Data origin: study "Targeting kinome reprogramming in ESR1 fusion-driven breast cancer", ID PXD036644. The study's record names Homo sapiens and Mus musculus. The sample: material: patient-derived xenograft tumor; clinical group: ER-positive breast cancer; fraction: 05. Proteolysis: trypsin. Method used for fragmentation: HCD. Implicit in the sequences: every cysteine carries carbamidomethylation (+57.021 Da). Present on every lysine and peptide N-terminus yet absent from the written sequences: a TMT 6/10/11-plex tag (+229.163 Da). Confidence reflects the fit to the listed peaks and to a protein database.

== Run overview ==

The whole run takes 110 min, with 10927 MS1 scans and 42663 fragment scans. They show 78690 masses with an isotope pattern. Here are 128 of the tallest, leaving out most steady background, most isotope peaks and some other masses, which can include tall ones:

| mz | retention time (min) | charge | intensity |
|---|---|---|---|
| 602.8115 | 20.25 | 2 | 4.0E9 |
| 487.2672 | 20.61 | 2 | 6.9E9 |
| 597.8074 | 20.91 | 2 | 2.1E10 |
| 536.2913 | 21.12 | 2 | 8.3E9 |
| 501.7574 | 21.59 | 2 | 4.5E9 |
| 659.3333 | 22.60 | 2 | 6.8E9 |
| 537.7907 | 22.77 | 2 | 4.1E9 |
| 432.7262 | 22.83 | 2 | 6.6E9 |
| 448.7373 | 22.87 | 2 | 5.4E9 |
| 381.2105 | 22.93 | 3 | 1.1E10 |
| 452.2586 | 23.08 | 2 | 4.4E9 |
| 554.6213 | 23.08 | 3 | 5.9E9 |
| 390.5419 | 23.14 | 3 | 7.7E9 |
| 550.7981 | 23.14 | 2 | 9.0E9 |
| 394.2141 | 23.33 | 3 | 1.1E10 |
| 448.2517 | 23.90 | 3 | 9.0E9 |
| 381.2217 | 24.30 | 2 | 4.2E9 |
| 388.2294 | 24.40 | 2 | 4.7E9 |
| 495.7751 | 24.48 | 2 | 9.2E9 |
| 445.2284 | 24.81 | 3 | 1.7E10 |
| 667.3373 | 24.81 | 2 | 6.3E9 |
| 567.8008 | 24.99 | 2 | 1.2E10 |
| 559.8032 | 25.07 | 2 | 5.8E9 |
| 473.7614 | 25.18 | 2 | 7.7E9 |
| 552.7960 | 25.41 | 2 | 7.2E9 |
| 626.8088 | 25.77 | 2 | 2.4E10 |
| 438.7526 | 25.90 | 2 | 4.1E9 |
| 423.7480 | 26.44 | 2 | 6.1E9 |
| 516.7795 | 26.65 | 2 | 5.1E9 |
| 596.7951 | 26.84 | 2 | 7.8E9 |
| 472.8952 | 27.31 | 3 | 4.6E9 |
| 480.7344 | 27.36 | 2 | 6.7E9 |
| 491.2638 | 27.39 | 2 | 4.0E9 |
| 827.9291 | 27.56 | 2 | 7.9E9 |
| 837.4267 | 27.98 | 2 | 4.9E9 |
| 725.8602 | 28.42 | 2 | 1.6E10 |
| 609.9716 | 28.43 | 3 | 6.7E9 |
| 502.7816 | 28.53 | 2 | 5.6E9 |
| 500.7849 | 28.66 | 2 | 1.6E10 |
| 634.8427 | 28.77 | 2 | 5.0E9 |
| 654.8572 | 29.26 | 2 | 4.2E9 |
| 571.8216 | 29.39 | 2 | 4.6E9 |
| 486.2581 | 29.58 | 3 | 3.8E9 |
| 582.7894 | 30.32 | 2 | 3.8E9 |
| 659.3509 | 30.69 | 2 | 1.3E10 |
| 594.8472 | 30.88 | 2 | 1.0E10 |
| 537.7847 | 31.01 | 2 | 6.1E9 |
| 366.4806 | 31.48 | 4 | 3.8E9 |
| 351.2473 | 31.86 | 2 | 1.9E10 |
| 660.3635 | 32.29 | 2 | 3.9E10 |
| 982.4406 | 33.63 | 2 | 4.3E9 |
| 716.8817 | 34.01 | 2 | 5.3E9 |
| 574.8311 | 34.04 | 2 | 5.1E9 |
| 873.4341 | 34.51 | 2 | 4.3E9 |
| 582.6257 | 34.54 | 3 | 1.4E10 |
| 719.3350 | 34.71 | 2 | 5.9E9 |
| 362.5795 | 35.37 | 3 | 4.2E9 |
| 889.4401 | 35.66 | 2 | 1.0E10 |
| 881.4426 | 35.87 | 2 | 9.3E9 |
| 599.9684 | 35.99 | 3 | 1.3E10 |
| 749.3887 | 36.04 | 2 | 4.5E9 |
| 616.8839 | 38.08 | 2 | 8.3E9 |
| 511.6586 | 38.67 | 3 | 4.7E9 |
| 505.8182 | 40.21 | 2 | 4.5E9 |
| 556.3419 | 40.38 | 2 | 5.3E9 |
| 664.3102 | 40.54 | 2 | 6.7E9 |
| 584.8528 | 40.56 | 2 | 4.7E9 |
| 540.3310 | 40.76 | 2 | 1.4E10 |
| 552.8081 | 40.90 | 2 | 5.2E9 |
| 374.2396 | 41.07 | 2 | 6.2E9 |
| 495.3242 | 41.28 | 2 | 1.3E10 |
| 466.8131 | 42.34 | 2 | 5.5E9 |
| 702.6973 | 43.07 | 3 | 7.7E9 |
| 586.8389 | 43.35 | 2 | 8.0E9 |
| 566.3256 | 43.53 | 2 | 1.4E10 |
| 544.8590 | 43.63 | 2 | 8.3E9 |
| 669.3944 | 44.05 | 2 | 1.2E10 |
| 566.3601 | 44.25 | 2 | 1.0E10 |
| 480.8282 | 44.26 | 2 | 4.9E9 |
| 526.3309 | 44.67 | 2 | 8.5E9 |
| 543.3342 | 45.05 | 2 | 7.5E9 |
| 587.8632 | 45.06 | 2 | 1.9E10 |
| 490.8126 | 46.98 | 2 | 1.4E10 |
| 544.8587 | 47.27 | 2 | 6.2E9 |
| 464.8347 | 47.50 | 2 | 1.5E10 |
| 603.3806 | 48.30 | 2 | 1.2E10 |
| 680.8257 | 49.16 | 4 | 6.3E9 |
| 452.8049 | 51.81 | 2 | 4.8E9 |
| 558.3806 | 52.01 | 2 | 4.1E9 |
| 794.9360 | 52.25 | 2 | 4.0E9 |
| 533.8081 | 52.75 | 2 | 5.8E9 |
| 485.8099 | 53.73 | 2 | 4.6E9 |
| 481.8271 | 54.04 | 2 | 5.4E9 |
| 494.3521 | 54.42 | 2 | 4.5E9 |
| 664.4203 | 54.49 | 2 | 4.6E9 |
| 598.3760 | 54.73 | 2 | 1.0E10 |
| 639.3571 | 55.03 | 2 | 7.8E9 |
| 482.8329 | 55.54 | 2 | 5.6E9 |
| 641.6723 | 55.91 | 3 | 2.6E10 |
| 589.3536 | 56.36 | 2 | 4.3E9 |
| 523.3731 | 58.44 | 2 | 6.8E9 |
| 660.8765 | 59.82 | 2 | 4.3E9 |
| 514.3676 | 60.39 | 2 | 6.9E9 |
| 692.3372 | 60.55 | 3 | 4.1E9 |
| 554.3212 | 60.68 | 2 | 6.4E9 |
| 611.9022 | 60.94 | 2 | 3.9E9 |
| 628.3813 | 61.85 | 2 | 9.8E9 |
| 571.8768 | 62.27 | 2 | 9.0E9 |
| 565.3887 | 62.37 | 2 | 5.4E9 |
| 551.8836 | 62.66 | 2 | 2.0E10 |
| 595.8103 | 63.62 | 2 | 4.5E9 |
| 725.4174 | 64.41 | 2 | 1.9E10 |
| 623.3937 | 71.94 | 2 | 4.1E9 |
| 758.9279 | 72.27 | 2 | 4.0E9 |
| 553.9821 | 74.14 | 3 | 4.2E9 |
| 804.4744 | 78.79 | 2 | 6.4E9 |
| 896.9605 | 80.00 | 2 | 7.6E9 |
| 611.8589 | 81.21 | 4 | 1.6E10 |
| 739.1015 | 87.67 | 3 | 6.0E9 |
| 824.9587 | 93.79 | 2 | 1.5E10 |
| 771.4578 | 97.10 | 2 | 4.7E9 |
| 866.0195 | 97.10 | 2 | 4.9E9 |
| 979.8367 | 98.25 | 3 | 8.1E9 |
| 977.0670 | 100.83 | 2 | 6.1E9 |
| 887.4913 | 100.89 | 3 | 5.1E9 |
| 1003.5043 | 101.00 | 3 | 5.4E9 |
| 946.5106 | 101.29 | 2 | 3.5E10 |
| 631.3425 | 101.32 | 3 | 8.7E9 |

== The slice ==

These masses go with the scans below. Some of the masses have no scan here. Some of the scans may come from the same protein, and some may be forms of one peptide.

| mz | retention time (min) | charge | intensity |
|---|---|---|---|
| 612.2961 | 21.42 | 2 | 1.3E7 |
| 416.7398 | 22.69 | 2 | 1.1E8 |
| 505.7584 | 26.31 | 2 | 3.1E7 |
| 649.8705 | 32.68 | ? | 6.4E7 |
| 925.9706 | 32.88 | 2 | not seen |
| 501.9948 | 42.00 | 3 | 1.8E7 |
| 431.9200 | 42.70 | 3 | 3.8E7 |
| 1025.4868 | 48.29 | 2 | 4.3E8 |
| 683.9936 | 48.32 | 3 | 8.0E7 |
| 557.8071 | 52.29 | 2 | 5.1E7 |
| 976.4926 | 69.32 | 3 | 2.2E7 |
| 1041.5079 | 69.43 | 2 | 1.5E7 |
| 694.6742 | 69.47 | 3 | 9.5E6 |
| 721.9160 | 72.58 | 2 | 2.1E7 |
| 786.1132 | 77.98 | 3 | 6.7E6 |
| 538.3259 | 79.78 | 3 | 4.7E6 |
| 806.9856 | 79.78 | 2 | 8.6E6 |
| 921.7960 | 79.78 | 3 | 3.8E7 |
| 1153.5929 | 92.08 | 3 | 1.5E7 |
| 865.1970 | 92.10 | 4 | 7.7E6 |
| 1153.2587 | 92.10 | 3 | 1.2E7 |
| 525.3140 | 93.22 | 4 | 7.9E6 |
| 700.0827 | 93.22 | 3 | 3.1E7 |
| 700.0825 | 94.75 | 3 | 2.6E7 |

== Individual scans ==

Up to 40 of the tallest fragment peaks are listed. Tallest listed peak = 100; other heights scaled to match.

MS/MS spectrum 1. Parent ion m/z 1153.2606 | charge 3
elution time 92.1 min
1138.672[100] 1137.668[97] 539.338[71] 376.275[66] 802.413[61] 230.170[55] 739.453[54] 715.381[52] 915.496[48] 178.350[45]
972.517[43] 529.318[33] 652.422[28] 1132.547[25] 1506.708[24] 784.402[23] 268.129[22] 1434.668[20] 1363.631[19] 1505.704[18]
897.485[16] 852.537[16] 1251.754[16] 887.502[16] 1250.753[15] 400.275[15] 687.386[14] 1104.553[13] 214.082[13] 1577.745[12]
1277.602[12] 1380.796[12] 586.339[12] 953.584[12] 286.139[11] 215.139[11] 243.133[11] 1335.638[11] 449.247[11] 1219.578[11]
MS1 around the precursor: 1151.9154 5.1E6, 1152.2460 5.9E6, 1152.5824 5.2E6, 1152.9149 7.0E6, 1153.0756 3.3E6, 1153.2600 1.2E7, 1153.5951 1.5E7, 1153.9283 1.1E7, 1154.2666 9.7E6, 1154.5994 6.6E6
Ions assigned: {"y1 +K": 376.275, "y2 +Y": 539.338, "y3 +L": 652.422, "y4 +S": 739.453, "y5 +L": 852.537, "y6 +T": 953.584, "y8 +PS": 1137.668, "y9 +L": 1250.753, "b2 +GL": 400.275, "b3 +E": 529.318, "b4 +G": 586.339, "b5 +E": 715.381, "b6 +S": 802.413, "b7 +L": 915.496, "b8 +G": 972.517, "b9 +C": 1132.547, "b10 +S": 1219.578, "b12 +GS": 1363.631, "b13 +A": 1434.668, "b14 +A": 1505.704, "b6-H2O": 784.402, "b7-H2O": 897.485, "a5": 687.386, "a7": 887.502, "a9": 1104.553, "a12": 1335.638, "TL internal": 215.139, "LE internal": 243.133, "PST-H2O internal": 268.129, "PST internal": 286.139, "whole tag": 230.170, "y8 iso1": 1138.672, "y9 iso1": 1251.754, "b14 iso1": 1506.708}
Possible sequences:
1. GLEGESLGCSGSAAAGSSGTLELPSTLSLYK (very strong, 99%)

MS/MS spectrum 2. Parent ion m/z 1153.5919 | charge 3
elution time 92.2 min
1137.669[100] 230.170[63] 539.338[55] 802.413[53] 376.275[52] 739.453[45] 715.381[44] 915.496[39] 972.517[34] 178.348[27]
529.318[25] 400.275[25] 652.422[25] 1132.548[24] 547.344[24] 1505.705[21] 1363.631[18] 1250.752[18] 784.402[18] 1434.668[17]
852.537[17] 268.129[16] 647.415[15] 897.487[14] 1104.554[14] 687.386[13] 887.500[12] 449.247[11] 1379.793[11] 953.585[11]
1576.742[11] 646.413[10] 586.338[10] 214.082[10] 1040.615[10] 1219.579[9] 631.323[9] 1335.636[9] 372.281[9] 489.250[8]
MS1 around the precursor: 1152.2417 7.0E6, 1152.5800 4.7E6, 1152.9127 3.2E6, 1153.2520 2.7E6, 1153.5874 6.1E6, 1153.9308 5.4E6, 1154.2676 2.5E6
Ions assigned: {"y1 +K": 376.275, "y2 +Y": 539.338, "y3 +L": 652.422, "y4 +S": 739.453, "y5 +L": 852.537, "y6 +T": 953.585, "y7 +S": 1040.615, "y8 +P": 1137.669, "y9 +L": 1250.752, "y10 +E": 1379.793, "b2 +GL": 400.275, "b3 +E": 529.318, "b4 +G": 586.338, "b5 +E": 715.381, "b6 +S": 802.413, "b7 +L": 915.496, "b8 +G": 972.517, "b9 +C": 1132.548, "b10 +S": 1219.579, "b12 +GS": 1363.631, "b13 +A": 1434.668, "b14 +A": 1505.705, "b15 +A": 1576.742, "b6-H2O": 784.402, "b7-H2O": 897.487, "a2": 372.281, "a5": 687.386, "a7": 887.500, "a9": 1104.554, "a12": 1335.636, "whole tag": 230.170}
Possible sequences:
1. GLEGESLGCSGSAAAGSSGTLELPSTLSLYK with an M+1 precursor (very strong, 99%)

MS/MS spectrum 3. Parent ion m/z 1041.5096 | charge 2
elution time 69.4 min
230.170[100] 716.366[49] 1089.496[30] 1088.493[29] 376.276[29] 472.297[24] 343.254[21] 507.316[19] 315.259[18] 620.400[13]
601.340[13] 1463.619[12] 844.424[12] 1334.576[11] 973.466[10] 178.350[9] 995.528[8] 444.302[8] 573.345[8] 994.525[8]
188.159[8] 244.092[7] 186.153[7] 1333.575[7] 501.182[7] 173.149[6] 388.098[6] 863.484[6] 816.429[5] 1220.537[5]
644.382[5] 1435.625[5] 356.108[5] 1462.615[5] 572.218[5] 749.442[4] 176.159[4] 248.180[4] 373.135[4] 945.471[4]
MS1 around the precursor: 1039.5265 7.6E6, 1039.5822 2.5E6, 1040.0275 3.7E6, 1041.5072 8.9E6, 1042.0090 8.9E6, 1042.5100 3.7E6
Ions assigned: {"y1 +K": 376.276, "y2 +M": 507.316, "y3 +L": 620.400, "y4 +E": 749.442, "y5 +N": 863.484, "y6 +M": 994.525, "b1 +L": 343.254, "b2 +E": 472.297, "b3 +E": 601.340, "b4 +D": 716.366, "b5 +Q": 844.424, "b6 +E": 973.466, "b7 +D": 1088.493, "b9 +MN": 1333.575, "b10 +E": 1462.615, "a1": 315.259, "a2": 444.302, "a3": 573.345, "a5": 816.429, "a6": 945.471, "DQ internal": 244.092, "EDQ internal": 373.135, "whole tag": 230.170, "y6 iso1": 995.528, "b7 iso1": 1089.496}
Possible sequences:
1. LEEDQEDMNELMK (very strong, 99%)

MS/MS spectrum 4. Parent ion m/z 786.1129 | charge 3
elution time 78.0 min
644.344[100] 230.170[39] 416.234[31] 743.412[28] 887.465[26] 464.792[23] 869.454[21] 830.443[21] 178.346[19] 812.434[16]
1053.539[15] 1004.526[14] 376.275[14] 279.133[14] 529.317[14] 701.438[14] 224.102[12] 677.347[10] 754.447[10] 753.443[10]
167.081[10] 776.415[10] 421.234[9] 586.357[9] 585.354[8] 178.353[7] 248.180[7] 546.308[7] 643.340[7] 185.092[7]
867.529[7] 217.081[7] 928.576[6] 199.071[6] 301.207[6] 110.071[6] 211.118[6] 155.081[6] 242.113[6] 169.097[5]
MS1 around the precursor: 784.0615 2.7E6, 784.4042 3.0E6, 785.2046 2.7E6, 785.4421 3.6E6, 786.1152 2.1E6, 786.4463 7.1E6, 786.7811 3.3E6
Ions assigned: {"y1 +K": 376.275, "y4 +PVE": 701.438, "y6 +AR": 928.576, "y6^2": 464.792, "b3 +NTT": 546.308, "b4 +M": 677.347, "b5 +V": 776.415, "b7 +LD": 1004.526, "whole tag": 230.170}
Possible sequences:
1. NTTMVLDVLPDARPVEK (strong, 90%)

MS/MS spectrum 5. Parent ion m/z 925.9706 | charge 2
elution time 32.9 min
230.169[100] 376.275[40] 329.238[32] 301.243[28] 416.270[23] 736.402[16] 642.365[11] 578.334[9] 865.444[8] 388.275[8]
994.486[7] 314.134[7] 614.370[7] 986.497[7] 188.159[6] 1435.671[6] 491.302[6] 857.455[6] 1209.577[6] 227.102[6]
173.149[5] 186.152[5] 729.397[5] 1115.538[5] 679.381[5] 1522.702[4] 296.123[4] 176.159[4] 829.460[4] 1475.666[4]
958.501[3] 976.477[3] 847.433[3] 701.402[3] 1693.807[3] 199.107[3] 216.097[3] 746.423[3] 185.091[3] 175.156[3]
Ions assigned: {"y1 +K": 376.275, "y2 +D": 491.302, "y3 +S": 578.334, "y4 +T": 679.381, "y5 +G": 736.402, "y6 +E": 865.444, "y7 +E": 994.486, "y9 +SQ": 1209.577, "y11 +PE": 1435.671, "y12 +S": 1522.702, "b1 +V": 329.238, "b2 +S": 416.270, "b4 +PE": 642.365, "b5 +S": 729.397, "b6 +Q": 857.455, "b7 +E": 986.497, "b8 +E": 1115.538, "b12": 1475.666, "y6-H2O": 847.433, "y7-H2O": 976.477, "a1": 301.243, "a2": 388.275, "a4": 614.370, "a5": 701.402, "a6": 829.460, "a7": 958.501, "SP internal": 185.091, "PE-CO internal": 199.107, "SQ internal": 216.097, "PE internal": 227.102, "SPE-H2O internal": 296.123, "SPE internal": 314.134, "whole tag": 230.169}
Possible sequences:
1. VSPESQEEGTSDK (very strong, 99%)

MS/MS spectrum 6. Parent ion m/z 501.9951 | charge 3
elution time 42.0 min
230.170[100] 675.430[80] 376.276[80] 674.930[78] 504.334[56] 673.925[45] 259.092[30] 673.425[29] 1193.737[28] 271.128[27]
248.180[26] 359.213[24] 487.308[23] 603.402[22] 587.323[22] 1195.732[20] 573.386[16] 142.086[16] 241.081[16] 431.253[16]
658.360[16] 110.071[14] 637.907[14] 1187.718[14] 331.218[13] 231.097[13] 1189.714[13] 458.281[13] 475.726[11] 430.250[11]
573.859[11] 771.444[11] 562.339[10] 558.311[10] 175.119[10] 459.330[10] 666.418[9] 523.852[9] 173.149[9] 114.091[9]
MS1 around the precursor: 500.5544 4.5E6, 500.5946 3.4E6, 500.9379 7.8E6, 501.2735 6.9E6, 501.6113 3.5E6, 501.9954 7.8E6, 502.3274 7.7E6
Ions assigned: {"y1 +K": 376.276, "y4^2 +ALK": 459.330, "y5^2 +E": 523.852, "y6^2 +V": 573.386, "b1 +E": 359.213, "b2 +V": 458.281, "b3 +E": 587.323, "b4 +A": 658.360, "b5 +L": 771.444, "a1": 331.218, "whole tag": 230.170}
Possible sequences:
1. EVEALKK (very strong, 99%)

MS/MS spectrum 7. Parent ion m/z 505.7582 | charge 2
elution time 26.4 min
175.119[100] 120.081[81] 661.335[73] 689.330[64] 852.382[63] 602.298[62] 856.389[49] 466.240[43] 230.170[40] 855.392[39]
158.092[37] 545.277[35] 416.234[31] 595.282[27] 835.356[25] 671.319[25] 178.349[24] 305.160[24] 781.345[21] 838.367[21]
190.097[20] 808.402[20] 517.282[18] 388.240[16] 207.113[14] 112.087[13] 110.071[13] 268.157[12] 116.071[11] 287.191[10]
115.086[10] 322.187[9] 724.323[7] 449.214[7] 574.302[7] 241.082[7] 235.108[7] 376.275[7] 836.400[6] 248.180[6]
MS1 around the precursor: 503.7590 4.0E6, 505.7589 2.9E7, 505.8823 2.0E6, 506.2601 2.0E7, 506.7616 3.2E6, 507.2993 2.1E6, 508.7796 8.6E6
Ions assigned: {"y1 +R": 175.119, "y2 +F": 322.187, "y4 +GS": 466.240, "y5 +E": 595.282, "y6 +E": 724.323, "b1 +G": 287.191, "b2 +E": 416.234, "b3 +E": 545.277, "b4 +G": 602.298, "b5 +S": 689.330, "b6 +F": 836.400, "y1-NH3": 158.092, "y2-NH3": 305.160, "y4-NH3": 449.214, "b5-H2O": 671.319, "a2": 388.240, "a3": 517.282, "a4": 574.302, "a5": 661.335, "a6": 808.402, "SF-CO internal": 207.113, "SF internal": 235.108, "immonium R-NH3": 112.087, "immonium F": 120.081, "whole tag": 230.170}
Possible sequences:
1. GEEGSFR (very strong, 99%)

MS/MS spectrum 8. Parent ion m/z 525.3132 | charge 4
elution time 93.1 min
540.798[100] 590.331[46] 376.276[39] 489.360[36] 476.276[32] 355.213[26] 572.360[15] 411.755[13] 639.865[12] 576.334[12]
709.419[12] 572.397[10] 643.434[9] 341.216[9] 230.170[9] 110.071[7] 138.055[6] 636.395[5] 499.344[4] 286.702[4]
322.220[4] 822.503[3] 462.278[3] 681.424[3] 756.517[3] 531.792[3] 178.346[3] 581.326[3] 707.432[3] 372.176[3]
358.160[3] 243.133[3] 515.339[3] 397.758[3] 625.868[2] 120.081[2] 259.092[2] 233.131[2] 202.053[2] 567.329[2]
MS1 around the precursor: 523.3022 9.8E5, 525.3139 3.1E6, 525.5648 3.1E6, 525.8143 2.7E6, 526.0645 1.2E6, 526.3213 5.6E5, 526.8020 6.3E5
Ions assigned: {"y1 +K": 376.276, "y2 +L": 489.360, "y3 +M(ox)": 636.395, "y4 +A": 707.432, "b3 +ALT": 515.339, "b4 +G": 572.360, "b5 +H": 709.419, "b5^2": 355.213, "b6 +L": 822.503, "b6^2": 411.755, "b7^2 +E": 476.276, "b8^2 +E": 540.798, "b9^2 +V": 590.331, "b10^2 +V": 639.865, "y3-CH4SO": 572.397, "y4-CH4SO": 643.434, "y5-CH4SO": 756.517, "b8-H2O^2": 531.792, "b9-H2O^2": 581.326, "a5": 681.424, "LE internal": 243.133, "EE internal": 259.092, "EEV internal": 358.160, "LEE internal": 372.176, "immonium H": 110.071, "whole tag": 230.170}
Possible sequences:
1. ALTGHLEEVVLAM(ox)LK (very strong, 99%)

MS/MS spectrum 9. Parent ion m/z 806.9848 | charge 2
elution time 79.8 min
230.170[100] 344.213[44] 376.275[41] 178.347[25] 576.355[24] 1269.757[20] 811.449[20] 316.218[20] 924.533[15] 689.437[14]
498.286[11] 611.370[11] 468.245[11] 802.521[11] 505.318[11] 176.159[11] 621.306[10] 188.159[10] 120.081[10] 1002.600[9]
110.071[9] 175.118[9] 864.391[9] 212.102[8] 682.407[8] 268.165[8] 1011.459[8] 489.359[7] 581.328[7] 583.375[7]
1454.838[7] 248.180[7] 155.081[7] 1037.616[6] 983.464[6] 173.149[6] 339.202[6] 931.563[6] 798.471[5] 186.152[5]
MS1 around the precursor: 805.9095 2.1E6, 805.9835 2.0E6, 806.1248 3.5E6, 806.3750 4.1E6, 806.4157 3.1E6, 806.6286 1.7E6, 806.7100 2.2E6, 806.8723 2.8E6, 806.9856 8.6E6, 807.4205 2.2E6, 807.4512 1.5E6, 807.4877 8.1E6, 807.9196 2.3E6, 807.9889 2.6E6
Ions assigned: {"y1 +K": 376.275, "y2 +E": 505.318, "y3 +A": 576.355, "y4 +I": 689.437, "y5 +L": 802.521, "y6 +E": 931.563, "y7 +A": 1002.600, "y10 +PGL": 1269.757, "b1 +N": 344.213, "b3 +PG": 498.286, "b4 +L": 611.370, "b5 +A": 682.407, "b6 +E": 811.449, "b7 +L": 924.533, "b8 +I": 1037.616, "a1": 316.218, "a4": 583.375, "prec-NH3^2": 798.471, "PG internal": 155.081, "PGL internal": 268.165, "PGLA internal": 339.202, "PGLAE internal": 468.245, "PGLAEL internal": 581.328, "whole tag": 230.170}
Possible sequences:
1. NPGLAELIAEK (very strong, 99%)

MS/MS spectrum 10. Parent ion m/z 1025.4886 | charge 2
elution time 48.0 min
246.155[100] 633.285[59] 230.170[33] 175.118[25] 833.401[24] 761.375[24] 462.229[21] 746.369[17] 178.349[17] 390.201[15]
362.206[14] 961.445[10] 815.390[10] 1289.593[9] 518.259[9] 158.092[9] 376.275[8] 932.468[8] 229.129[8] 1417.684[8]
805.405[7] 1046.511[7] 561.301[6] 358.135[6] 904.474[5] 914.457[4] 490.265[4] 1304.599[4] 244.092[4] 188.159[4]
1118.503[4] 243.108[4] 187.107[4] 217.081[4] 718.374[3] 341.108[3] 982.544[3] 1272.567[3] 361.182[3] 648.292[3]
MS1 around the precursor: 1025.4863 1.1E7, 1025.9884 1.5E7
Ions assigned: {"y1 +R": 175.118, "y2 +A": 246.155, "y3 +D": 361.182, "y4 +T": 462.229, "y6 +AD": 648.292, "y7 +L": 761.375, "y10 +NQD": 1118.503, "y12 +SV": 1304.599, "y13 +L": 1417.684, "b1 +C": 390.201, "b2 +Q": 518.259, "b3 +D": 633.285, "b4 +L": 746.369, "b5 +S": 833.401, "b6 +V": 932.468, "b7 +N": 1046.511, "b9 +QD": 1289.593, "y1-NH3": 158.092, "y2-NH3": 229.129, "b5-H2O": 815.390, "b6-H2O": 914.457, "b9-NH3": 1272.567, "a1": 362.206, "a2": 490.265, "a4": 718.374, "a5": 805.405, "a6": 904.474, "SV internal": 187.107, "DT internal": 217.081, "NQ internal": 243.108, "QD internal": 244.092, "NQD internal": 358.135, "whole tag": 230.170}
Possible sequences:
1. CQDLSVNQDLADTDAR (very strong, 99%)

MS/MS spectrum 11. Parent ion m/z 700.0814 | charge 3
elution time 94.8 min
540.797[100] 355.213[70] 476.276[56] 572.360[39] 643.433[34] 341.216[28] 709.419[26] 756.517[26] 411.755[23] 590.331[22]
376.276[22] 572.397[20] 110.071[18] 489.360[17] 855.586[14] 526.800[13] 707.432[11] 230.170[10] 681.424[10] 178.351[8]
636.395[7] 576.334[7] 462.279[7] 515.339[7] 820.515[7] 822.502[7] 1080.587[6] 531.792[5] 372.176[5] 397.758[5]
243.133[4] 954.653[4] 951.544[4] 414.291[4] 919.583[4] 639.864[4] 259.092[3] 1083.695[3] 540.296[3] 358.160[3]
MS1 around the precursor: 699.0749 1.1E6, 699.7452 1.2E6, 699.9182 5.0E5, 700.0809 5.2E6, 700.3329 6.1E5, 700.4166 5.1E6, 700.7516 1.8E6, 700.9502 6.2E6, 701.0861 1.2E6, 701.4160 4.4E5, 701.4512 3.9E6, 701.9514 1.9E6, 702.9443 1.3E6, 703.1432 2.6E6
The same neutral mass as scan 8, in a different charge state, but 2 min later. Recurring here: scan 8's b7^2, b8^2, b9^2, b10^2, y1, y2, y3 and y4.
Ions assigned: {"y1 +K": 376.276, "y2 +L": 489.360, "y3 +M(ox)": 636.395, "y4 +A": 707.432, "y5 +L": 820.515, "y6 +V": 919.583, "b2 +AL": 414.291, "b3 +T": 515.339, "b4 +G": 572.360, "b5 +H": 709.419, "b5^2": 355.213, "b6 +L": 822.502, "b6^2": 411.755, "b7 +E": 951.544, "b7^2": 476.276, "b8 +E": 1080.587, "b8^2": 540.797, "b9^2 +V": 590.331, "b10^2 +V": 639.864, "y3-CH4SO": 572.397, "y4-CH4SO": 643.433, "y5-CH4SO": 756.517, "y6-CH4SO": 855.586, "y7-CH4SO": 954.653, "y8-CH4SO": 1083.695, "b8-H2O^2": 531.792, "a5": 681.424, "LE internal": 243.133, "EE internal": 259.092, "EEV internal": 358.160, "LEE internal": 372.176, "immonium H": 110.071, "whole tag": 230.170}
Possible sequences:
1. ALTGHLEEVVLAM(ox)LK (very strong, 99%)

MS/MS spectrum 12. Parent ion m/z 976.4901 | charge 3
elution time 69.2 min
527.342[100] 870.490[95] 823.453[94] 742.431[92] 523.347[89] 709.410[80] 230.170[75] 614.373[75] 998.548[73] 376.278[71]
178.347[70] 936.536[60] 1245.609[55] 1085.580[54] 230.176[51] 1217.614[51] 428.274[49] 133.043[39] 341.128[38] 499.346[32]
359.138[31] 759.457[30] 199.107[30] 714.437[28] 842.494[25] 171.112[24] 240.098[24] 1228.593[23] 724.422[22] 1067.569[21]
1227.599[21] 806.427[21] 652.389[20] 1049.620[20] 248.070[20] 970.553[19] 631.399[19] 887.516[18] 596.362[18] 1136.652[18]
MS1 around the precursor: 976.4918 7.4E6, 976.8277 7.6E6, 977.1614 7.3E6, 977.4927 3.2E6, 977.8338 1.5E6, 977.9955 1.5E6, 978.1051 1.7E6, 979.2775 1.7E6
Ions assigned: {"y1 +K": 376.278, "y2 +F": 523.347, "y3 +E": 652.389, "y4 +G": 709.410, "y5 +N": 823.453, "y6 +L": 936.536, "y7 +L": 1049.620, "y8 +S": 1136.652, "b2 +PT": 428.274, "b3 +V": 527.342, "b4 +S": 614.373, "b5 +Q": 742.431, "b6 +Q": 870.490, "b7 +Q": 998.548, "b8 +S": 1085.580, "b9 +C": 1245.609, "y5-NH3": 806.427, "b4-H2O": 596.362, "b5-H2O": 724.422, "b8-H2O": 1067.569, "b9-H2O": 1227.599, "b9-NH3": 1228.593, "a3": 499.346, "a5": 714.437, "a6": 842.494, "a7": 970.553, "a9": 1217.614, "PT-CO internal": 171.112, "PT internal": 199.107, "SC internal": 248.070, "CPT-H2O internal": 341.128, "CPT internal": 359.138, "immonium C(cam)": 133.043, "whole tag": 230.170}
Possible sequences:
1. PTVSQQQSCPTCSTSLLNGEFK (very strong, 98%)

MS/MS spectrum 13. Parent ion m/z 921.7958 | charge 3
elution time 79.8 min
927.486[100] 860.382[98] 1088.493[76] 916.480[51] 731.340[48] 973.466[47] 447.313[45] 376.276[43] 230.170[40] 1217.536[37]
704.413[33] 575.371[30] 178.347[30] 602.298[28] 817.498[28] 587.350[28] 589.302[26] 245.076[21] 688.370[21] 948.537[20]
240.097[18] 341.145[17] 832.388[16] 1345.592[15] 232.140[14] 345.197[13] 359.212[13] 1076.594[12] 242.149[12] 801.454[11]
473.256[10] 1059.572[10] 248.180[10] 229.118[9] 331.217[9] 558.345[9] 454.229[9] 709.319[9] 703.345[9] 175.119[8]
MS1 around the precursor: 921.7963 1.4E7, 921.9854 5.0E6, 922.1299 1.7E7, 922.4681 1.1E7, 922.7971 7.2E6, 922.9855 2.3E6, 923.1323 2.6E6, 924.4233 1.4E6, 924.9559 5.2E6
Ions assigned: {"y1 +K": 376.276, "y2 +A": 447.313, "y3 +Q": 575.371, "y4 +E": 704.413, "y5 +L": 817.498, "y6 +M": 948.537, "y7 +Q": 1076.594, "b1 +D": 345.197, "b2 +Q": 473.256, "b3 +E": 602.298, "b4 +E": 731.340, "b5 +E": 860.382, "b6 +L": 973.466, "b7 +D": 1088.493, "b8 +E": 1217.536, "b9 +Q": 1345.592, "y3-NH3": 558.345, "y7-NH3": 1059.572, "a4": 703.345, "a5": 832.388, "LD internal": 229.118, "IQ internal": 242.149, "DE internal": 245.076, "whole tag": 230.170}
Possible sequences:
1. DQEEELDEQAGTIQMLEQAK (very strong, 99%)

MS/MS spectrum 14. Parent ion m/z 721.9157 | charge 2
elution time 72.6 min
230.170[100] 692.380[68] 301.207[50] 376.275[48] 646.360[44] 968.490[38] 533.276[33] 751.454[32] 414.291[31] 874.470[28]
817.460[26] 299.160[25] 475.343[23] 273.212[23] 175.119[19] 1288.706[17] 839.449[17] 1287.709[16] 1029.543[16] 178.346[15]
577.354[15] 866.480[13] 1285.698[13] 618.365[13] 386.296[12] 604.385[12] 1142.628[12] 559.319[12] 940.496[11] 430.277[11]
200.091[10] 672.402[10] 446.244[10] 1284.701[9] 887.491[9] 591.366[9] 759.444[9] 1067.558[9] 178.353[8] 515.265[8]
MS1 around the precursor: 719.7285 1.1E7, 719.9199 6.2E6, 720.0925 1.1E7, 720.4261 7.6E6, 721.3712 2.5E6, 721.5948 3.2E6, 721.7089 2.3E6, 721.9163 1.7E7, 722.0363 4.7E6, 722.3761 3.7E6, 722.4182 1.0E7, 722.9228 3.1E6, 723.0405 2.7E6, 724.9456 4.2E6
Ions assigned: {"y1 +K": 376.275, "y2 +V": 475.343, "y3 +E": 604.385, "y4 +F": 751.454, "y5 +D": 866.480, "y6 +Y": 1029.543, "y7 +L": 1142.628, "b1 +A": 301.207, "b2 +L": 414.291, "b3 +Y": 577.354, "b4 +D": 692.380, "b5 +F": 839.449, "b6 +E": 968.490, "b7 +V": 1067.558, "a1": 273.212, "a2": 386.296, "a6": 940.496, "whole tag": 230.170}
Possible sequences:
1. ALYDFEVK (very strong, 99%)

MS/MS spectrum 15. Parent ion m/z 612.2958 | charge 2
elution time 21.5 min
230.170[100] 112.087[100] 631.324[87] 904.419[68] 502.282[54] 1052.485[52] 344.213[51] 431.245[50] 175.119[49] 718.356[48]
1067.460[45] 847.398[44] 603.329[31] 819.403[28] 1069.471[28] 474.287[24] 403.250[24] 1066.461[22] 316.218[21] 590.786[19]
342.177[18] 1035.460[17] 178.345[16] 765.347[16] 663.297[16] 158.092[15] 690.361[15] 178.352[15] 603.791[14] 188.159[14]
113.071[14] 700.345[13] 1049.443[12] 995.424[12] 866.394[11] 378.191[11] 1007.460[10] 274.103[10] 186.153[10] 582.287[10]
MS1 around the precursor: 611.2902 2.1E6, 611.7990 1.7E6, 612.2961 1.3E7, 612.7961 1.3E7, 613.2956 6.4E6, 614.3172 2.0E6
Ions assigned: {"y1 +R": 175.119, "b4": 663.297, "y1-NH3": 158.092, "y3-NH3": 342.177, "b6-H2O": 847.398, "prec-NH3^2": 603.791, "immonium R-NH3": 112.087, "whole tag": 230.170}
Possible sequences:
1. GSCETTPSR (strong, 90%)

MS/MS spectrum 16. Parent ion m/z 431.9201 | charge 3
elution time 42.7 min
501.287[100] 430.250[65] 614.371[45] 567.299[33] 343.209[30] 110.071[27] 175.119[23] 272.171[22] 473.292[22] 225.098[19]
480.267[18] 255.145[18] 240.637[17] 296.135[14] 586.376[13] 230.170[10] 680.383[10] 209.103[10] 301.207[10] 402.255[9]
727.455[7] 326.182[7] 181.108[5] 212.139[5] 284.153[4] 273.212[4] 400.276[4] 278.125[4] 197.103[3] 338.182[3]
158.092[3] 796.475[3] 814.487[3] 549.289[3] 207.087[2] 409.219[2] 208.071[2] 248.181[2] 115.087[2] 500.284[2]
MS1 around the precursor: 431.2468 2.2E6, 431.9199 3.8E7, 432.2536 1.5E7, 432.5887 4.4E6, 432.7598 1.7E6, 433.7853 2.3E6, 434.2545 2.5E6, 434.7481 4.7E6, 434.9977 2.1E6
Ions assigned: {"y1 +R": 175.119, "y2 +P": 272.171, "y3 +A": 343.209, "y4 +H": 480.267, "y4^2": 240.637, "y5 +S": 567.299, "y5^2": 284.153, "y6 +L": 680.383, "b1 +A": 301.207, "b2 +E": 430.250, "b3 +A": 501.287, "b4 +L": 614.371, "b5 +L": 727.455, "b6 +S": 814.487, "y1-NH3": 158.092, "y2-NH3": 255.145, "y3-NH3": 326.182, "y5-H2O": 549.289, "b6-H2O": 796.475, "a1": 273.212, "a2": 402.255, "a3": 473.292, "a4": 586.376, "HA-CO internal": 181.108, "SH-CO internal": 197.103, "SH-H2O internal": 207.087, "HA internal": 209.103, "SH internal": 225.098, "SHA-H2O internal": 278.125, "SHA internal": 296.135, "LSH internal": 338.182, "LSHA internal": 409.219, "immonium H": 110.071, "whole tag": 230.170}
Possible sequences:
1. AEALLSHAPR (very strong, 99%)

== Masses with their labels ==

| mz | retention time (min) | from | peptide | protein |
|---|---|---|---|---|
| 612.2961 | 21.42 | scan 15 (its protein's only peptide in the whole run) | GSCETTPSR | RITA1 (rests on one peptide) |
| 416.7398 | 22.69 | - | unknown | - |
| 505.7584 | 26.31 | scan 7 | GEEGSFR | MYO18A |
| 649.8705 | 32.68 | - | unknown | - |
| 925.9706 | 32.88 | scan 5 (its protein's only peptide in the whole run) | VSPESQEEGTSDK | Lpcat2 (rests on one peptide) |
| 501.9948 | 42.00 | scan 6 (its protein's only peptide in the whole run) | EVEALKK | BNIP3L (rests on one peptide) |
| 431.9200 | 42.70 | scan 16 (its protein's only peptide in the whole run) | AEALLSHAPR | CDK16 (rests on one peptide) |
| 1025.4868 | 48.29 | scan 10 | CQDLSVNQDLADTDAR | Anxa1 |
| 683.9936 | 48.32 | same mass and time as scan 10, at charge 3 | CQDLSVNQDLADTDAR | Anxa1 |
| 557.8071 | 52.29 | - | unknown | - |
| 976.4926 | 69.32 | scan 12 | PTVSQQQSCPTCSTSLLNGEFK | Itih1 |
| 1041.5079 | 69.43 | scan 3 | LEEDQEDMNELMK | MYO18A |
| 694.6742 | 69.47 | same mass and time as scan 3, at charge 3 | LEEDQEDMNELMK | MYO18A |
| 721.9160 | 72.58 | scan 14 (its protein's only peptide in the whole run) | ALYDFEVK | SH3RF1 (rests on one peptide) |
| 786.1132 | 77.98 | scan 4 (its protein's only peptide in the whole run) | NTTMVLDVLPDARPVEK | URGCP (rests on one peptide) |
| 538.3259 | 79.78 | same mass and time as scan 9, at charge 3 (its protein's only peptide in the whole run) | NPGLAELIAEK | PYGL (rests on one peptide) |
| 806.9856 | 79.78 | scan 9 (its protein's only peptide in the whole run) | NPGLAELIAEK | PYGL (rests on one peptide) |
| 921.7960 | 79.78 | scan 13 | DQEEELDEQAGTIQMLEQAK | MYO18A |
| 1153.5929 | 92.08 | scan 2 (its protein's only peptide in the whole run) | GLEGESLGCSGSAAAGSSGTLELPSTLSLYK with an M+1 precursor | AR (rests on one peptide) |
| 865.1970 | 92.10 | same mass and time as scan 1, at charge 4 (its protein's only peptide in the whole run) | GLEGESLGCSGSAAAGSSGTLELPSTLSLYK | AR (rests on one peptide) |
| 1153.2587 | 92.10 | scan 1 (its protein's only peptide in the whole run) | GLEGESLGCSGSAAAGSSGTLELPSTLSLYK | AR (rests on one peptide) |
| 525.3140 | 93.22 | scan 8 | ALTGHLEEVVLAM(ox)LK | Anxa1 |
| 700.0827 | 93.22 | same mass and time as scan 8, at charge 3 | ALTGHLEEVVLAM(ox)LK | Anxa1 |
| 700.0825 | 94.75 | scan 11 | ALTGHLEEVVLAM(ox)LK | Anxa1 |

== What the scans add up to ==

- Scans 3, 7 and 13: 3 peptides of Unconventional myosin-XVIIIa (MYO18A, Q92614). These scans cover residues 108-114, 1553-1572 and 1748-1760 of its 2054 residues.
- Scans 8, 10 and 11: 2 peptides of Annexin A1 (Anxa1, P10107, Mus musculus). These scans cover residues 99-113 and 189-204 of its 346 residues.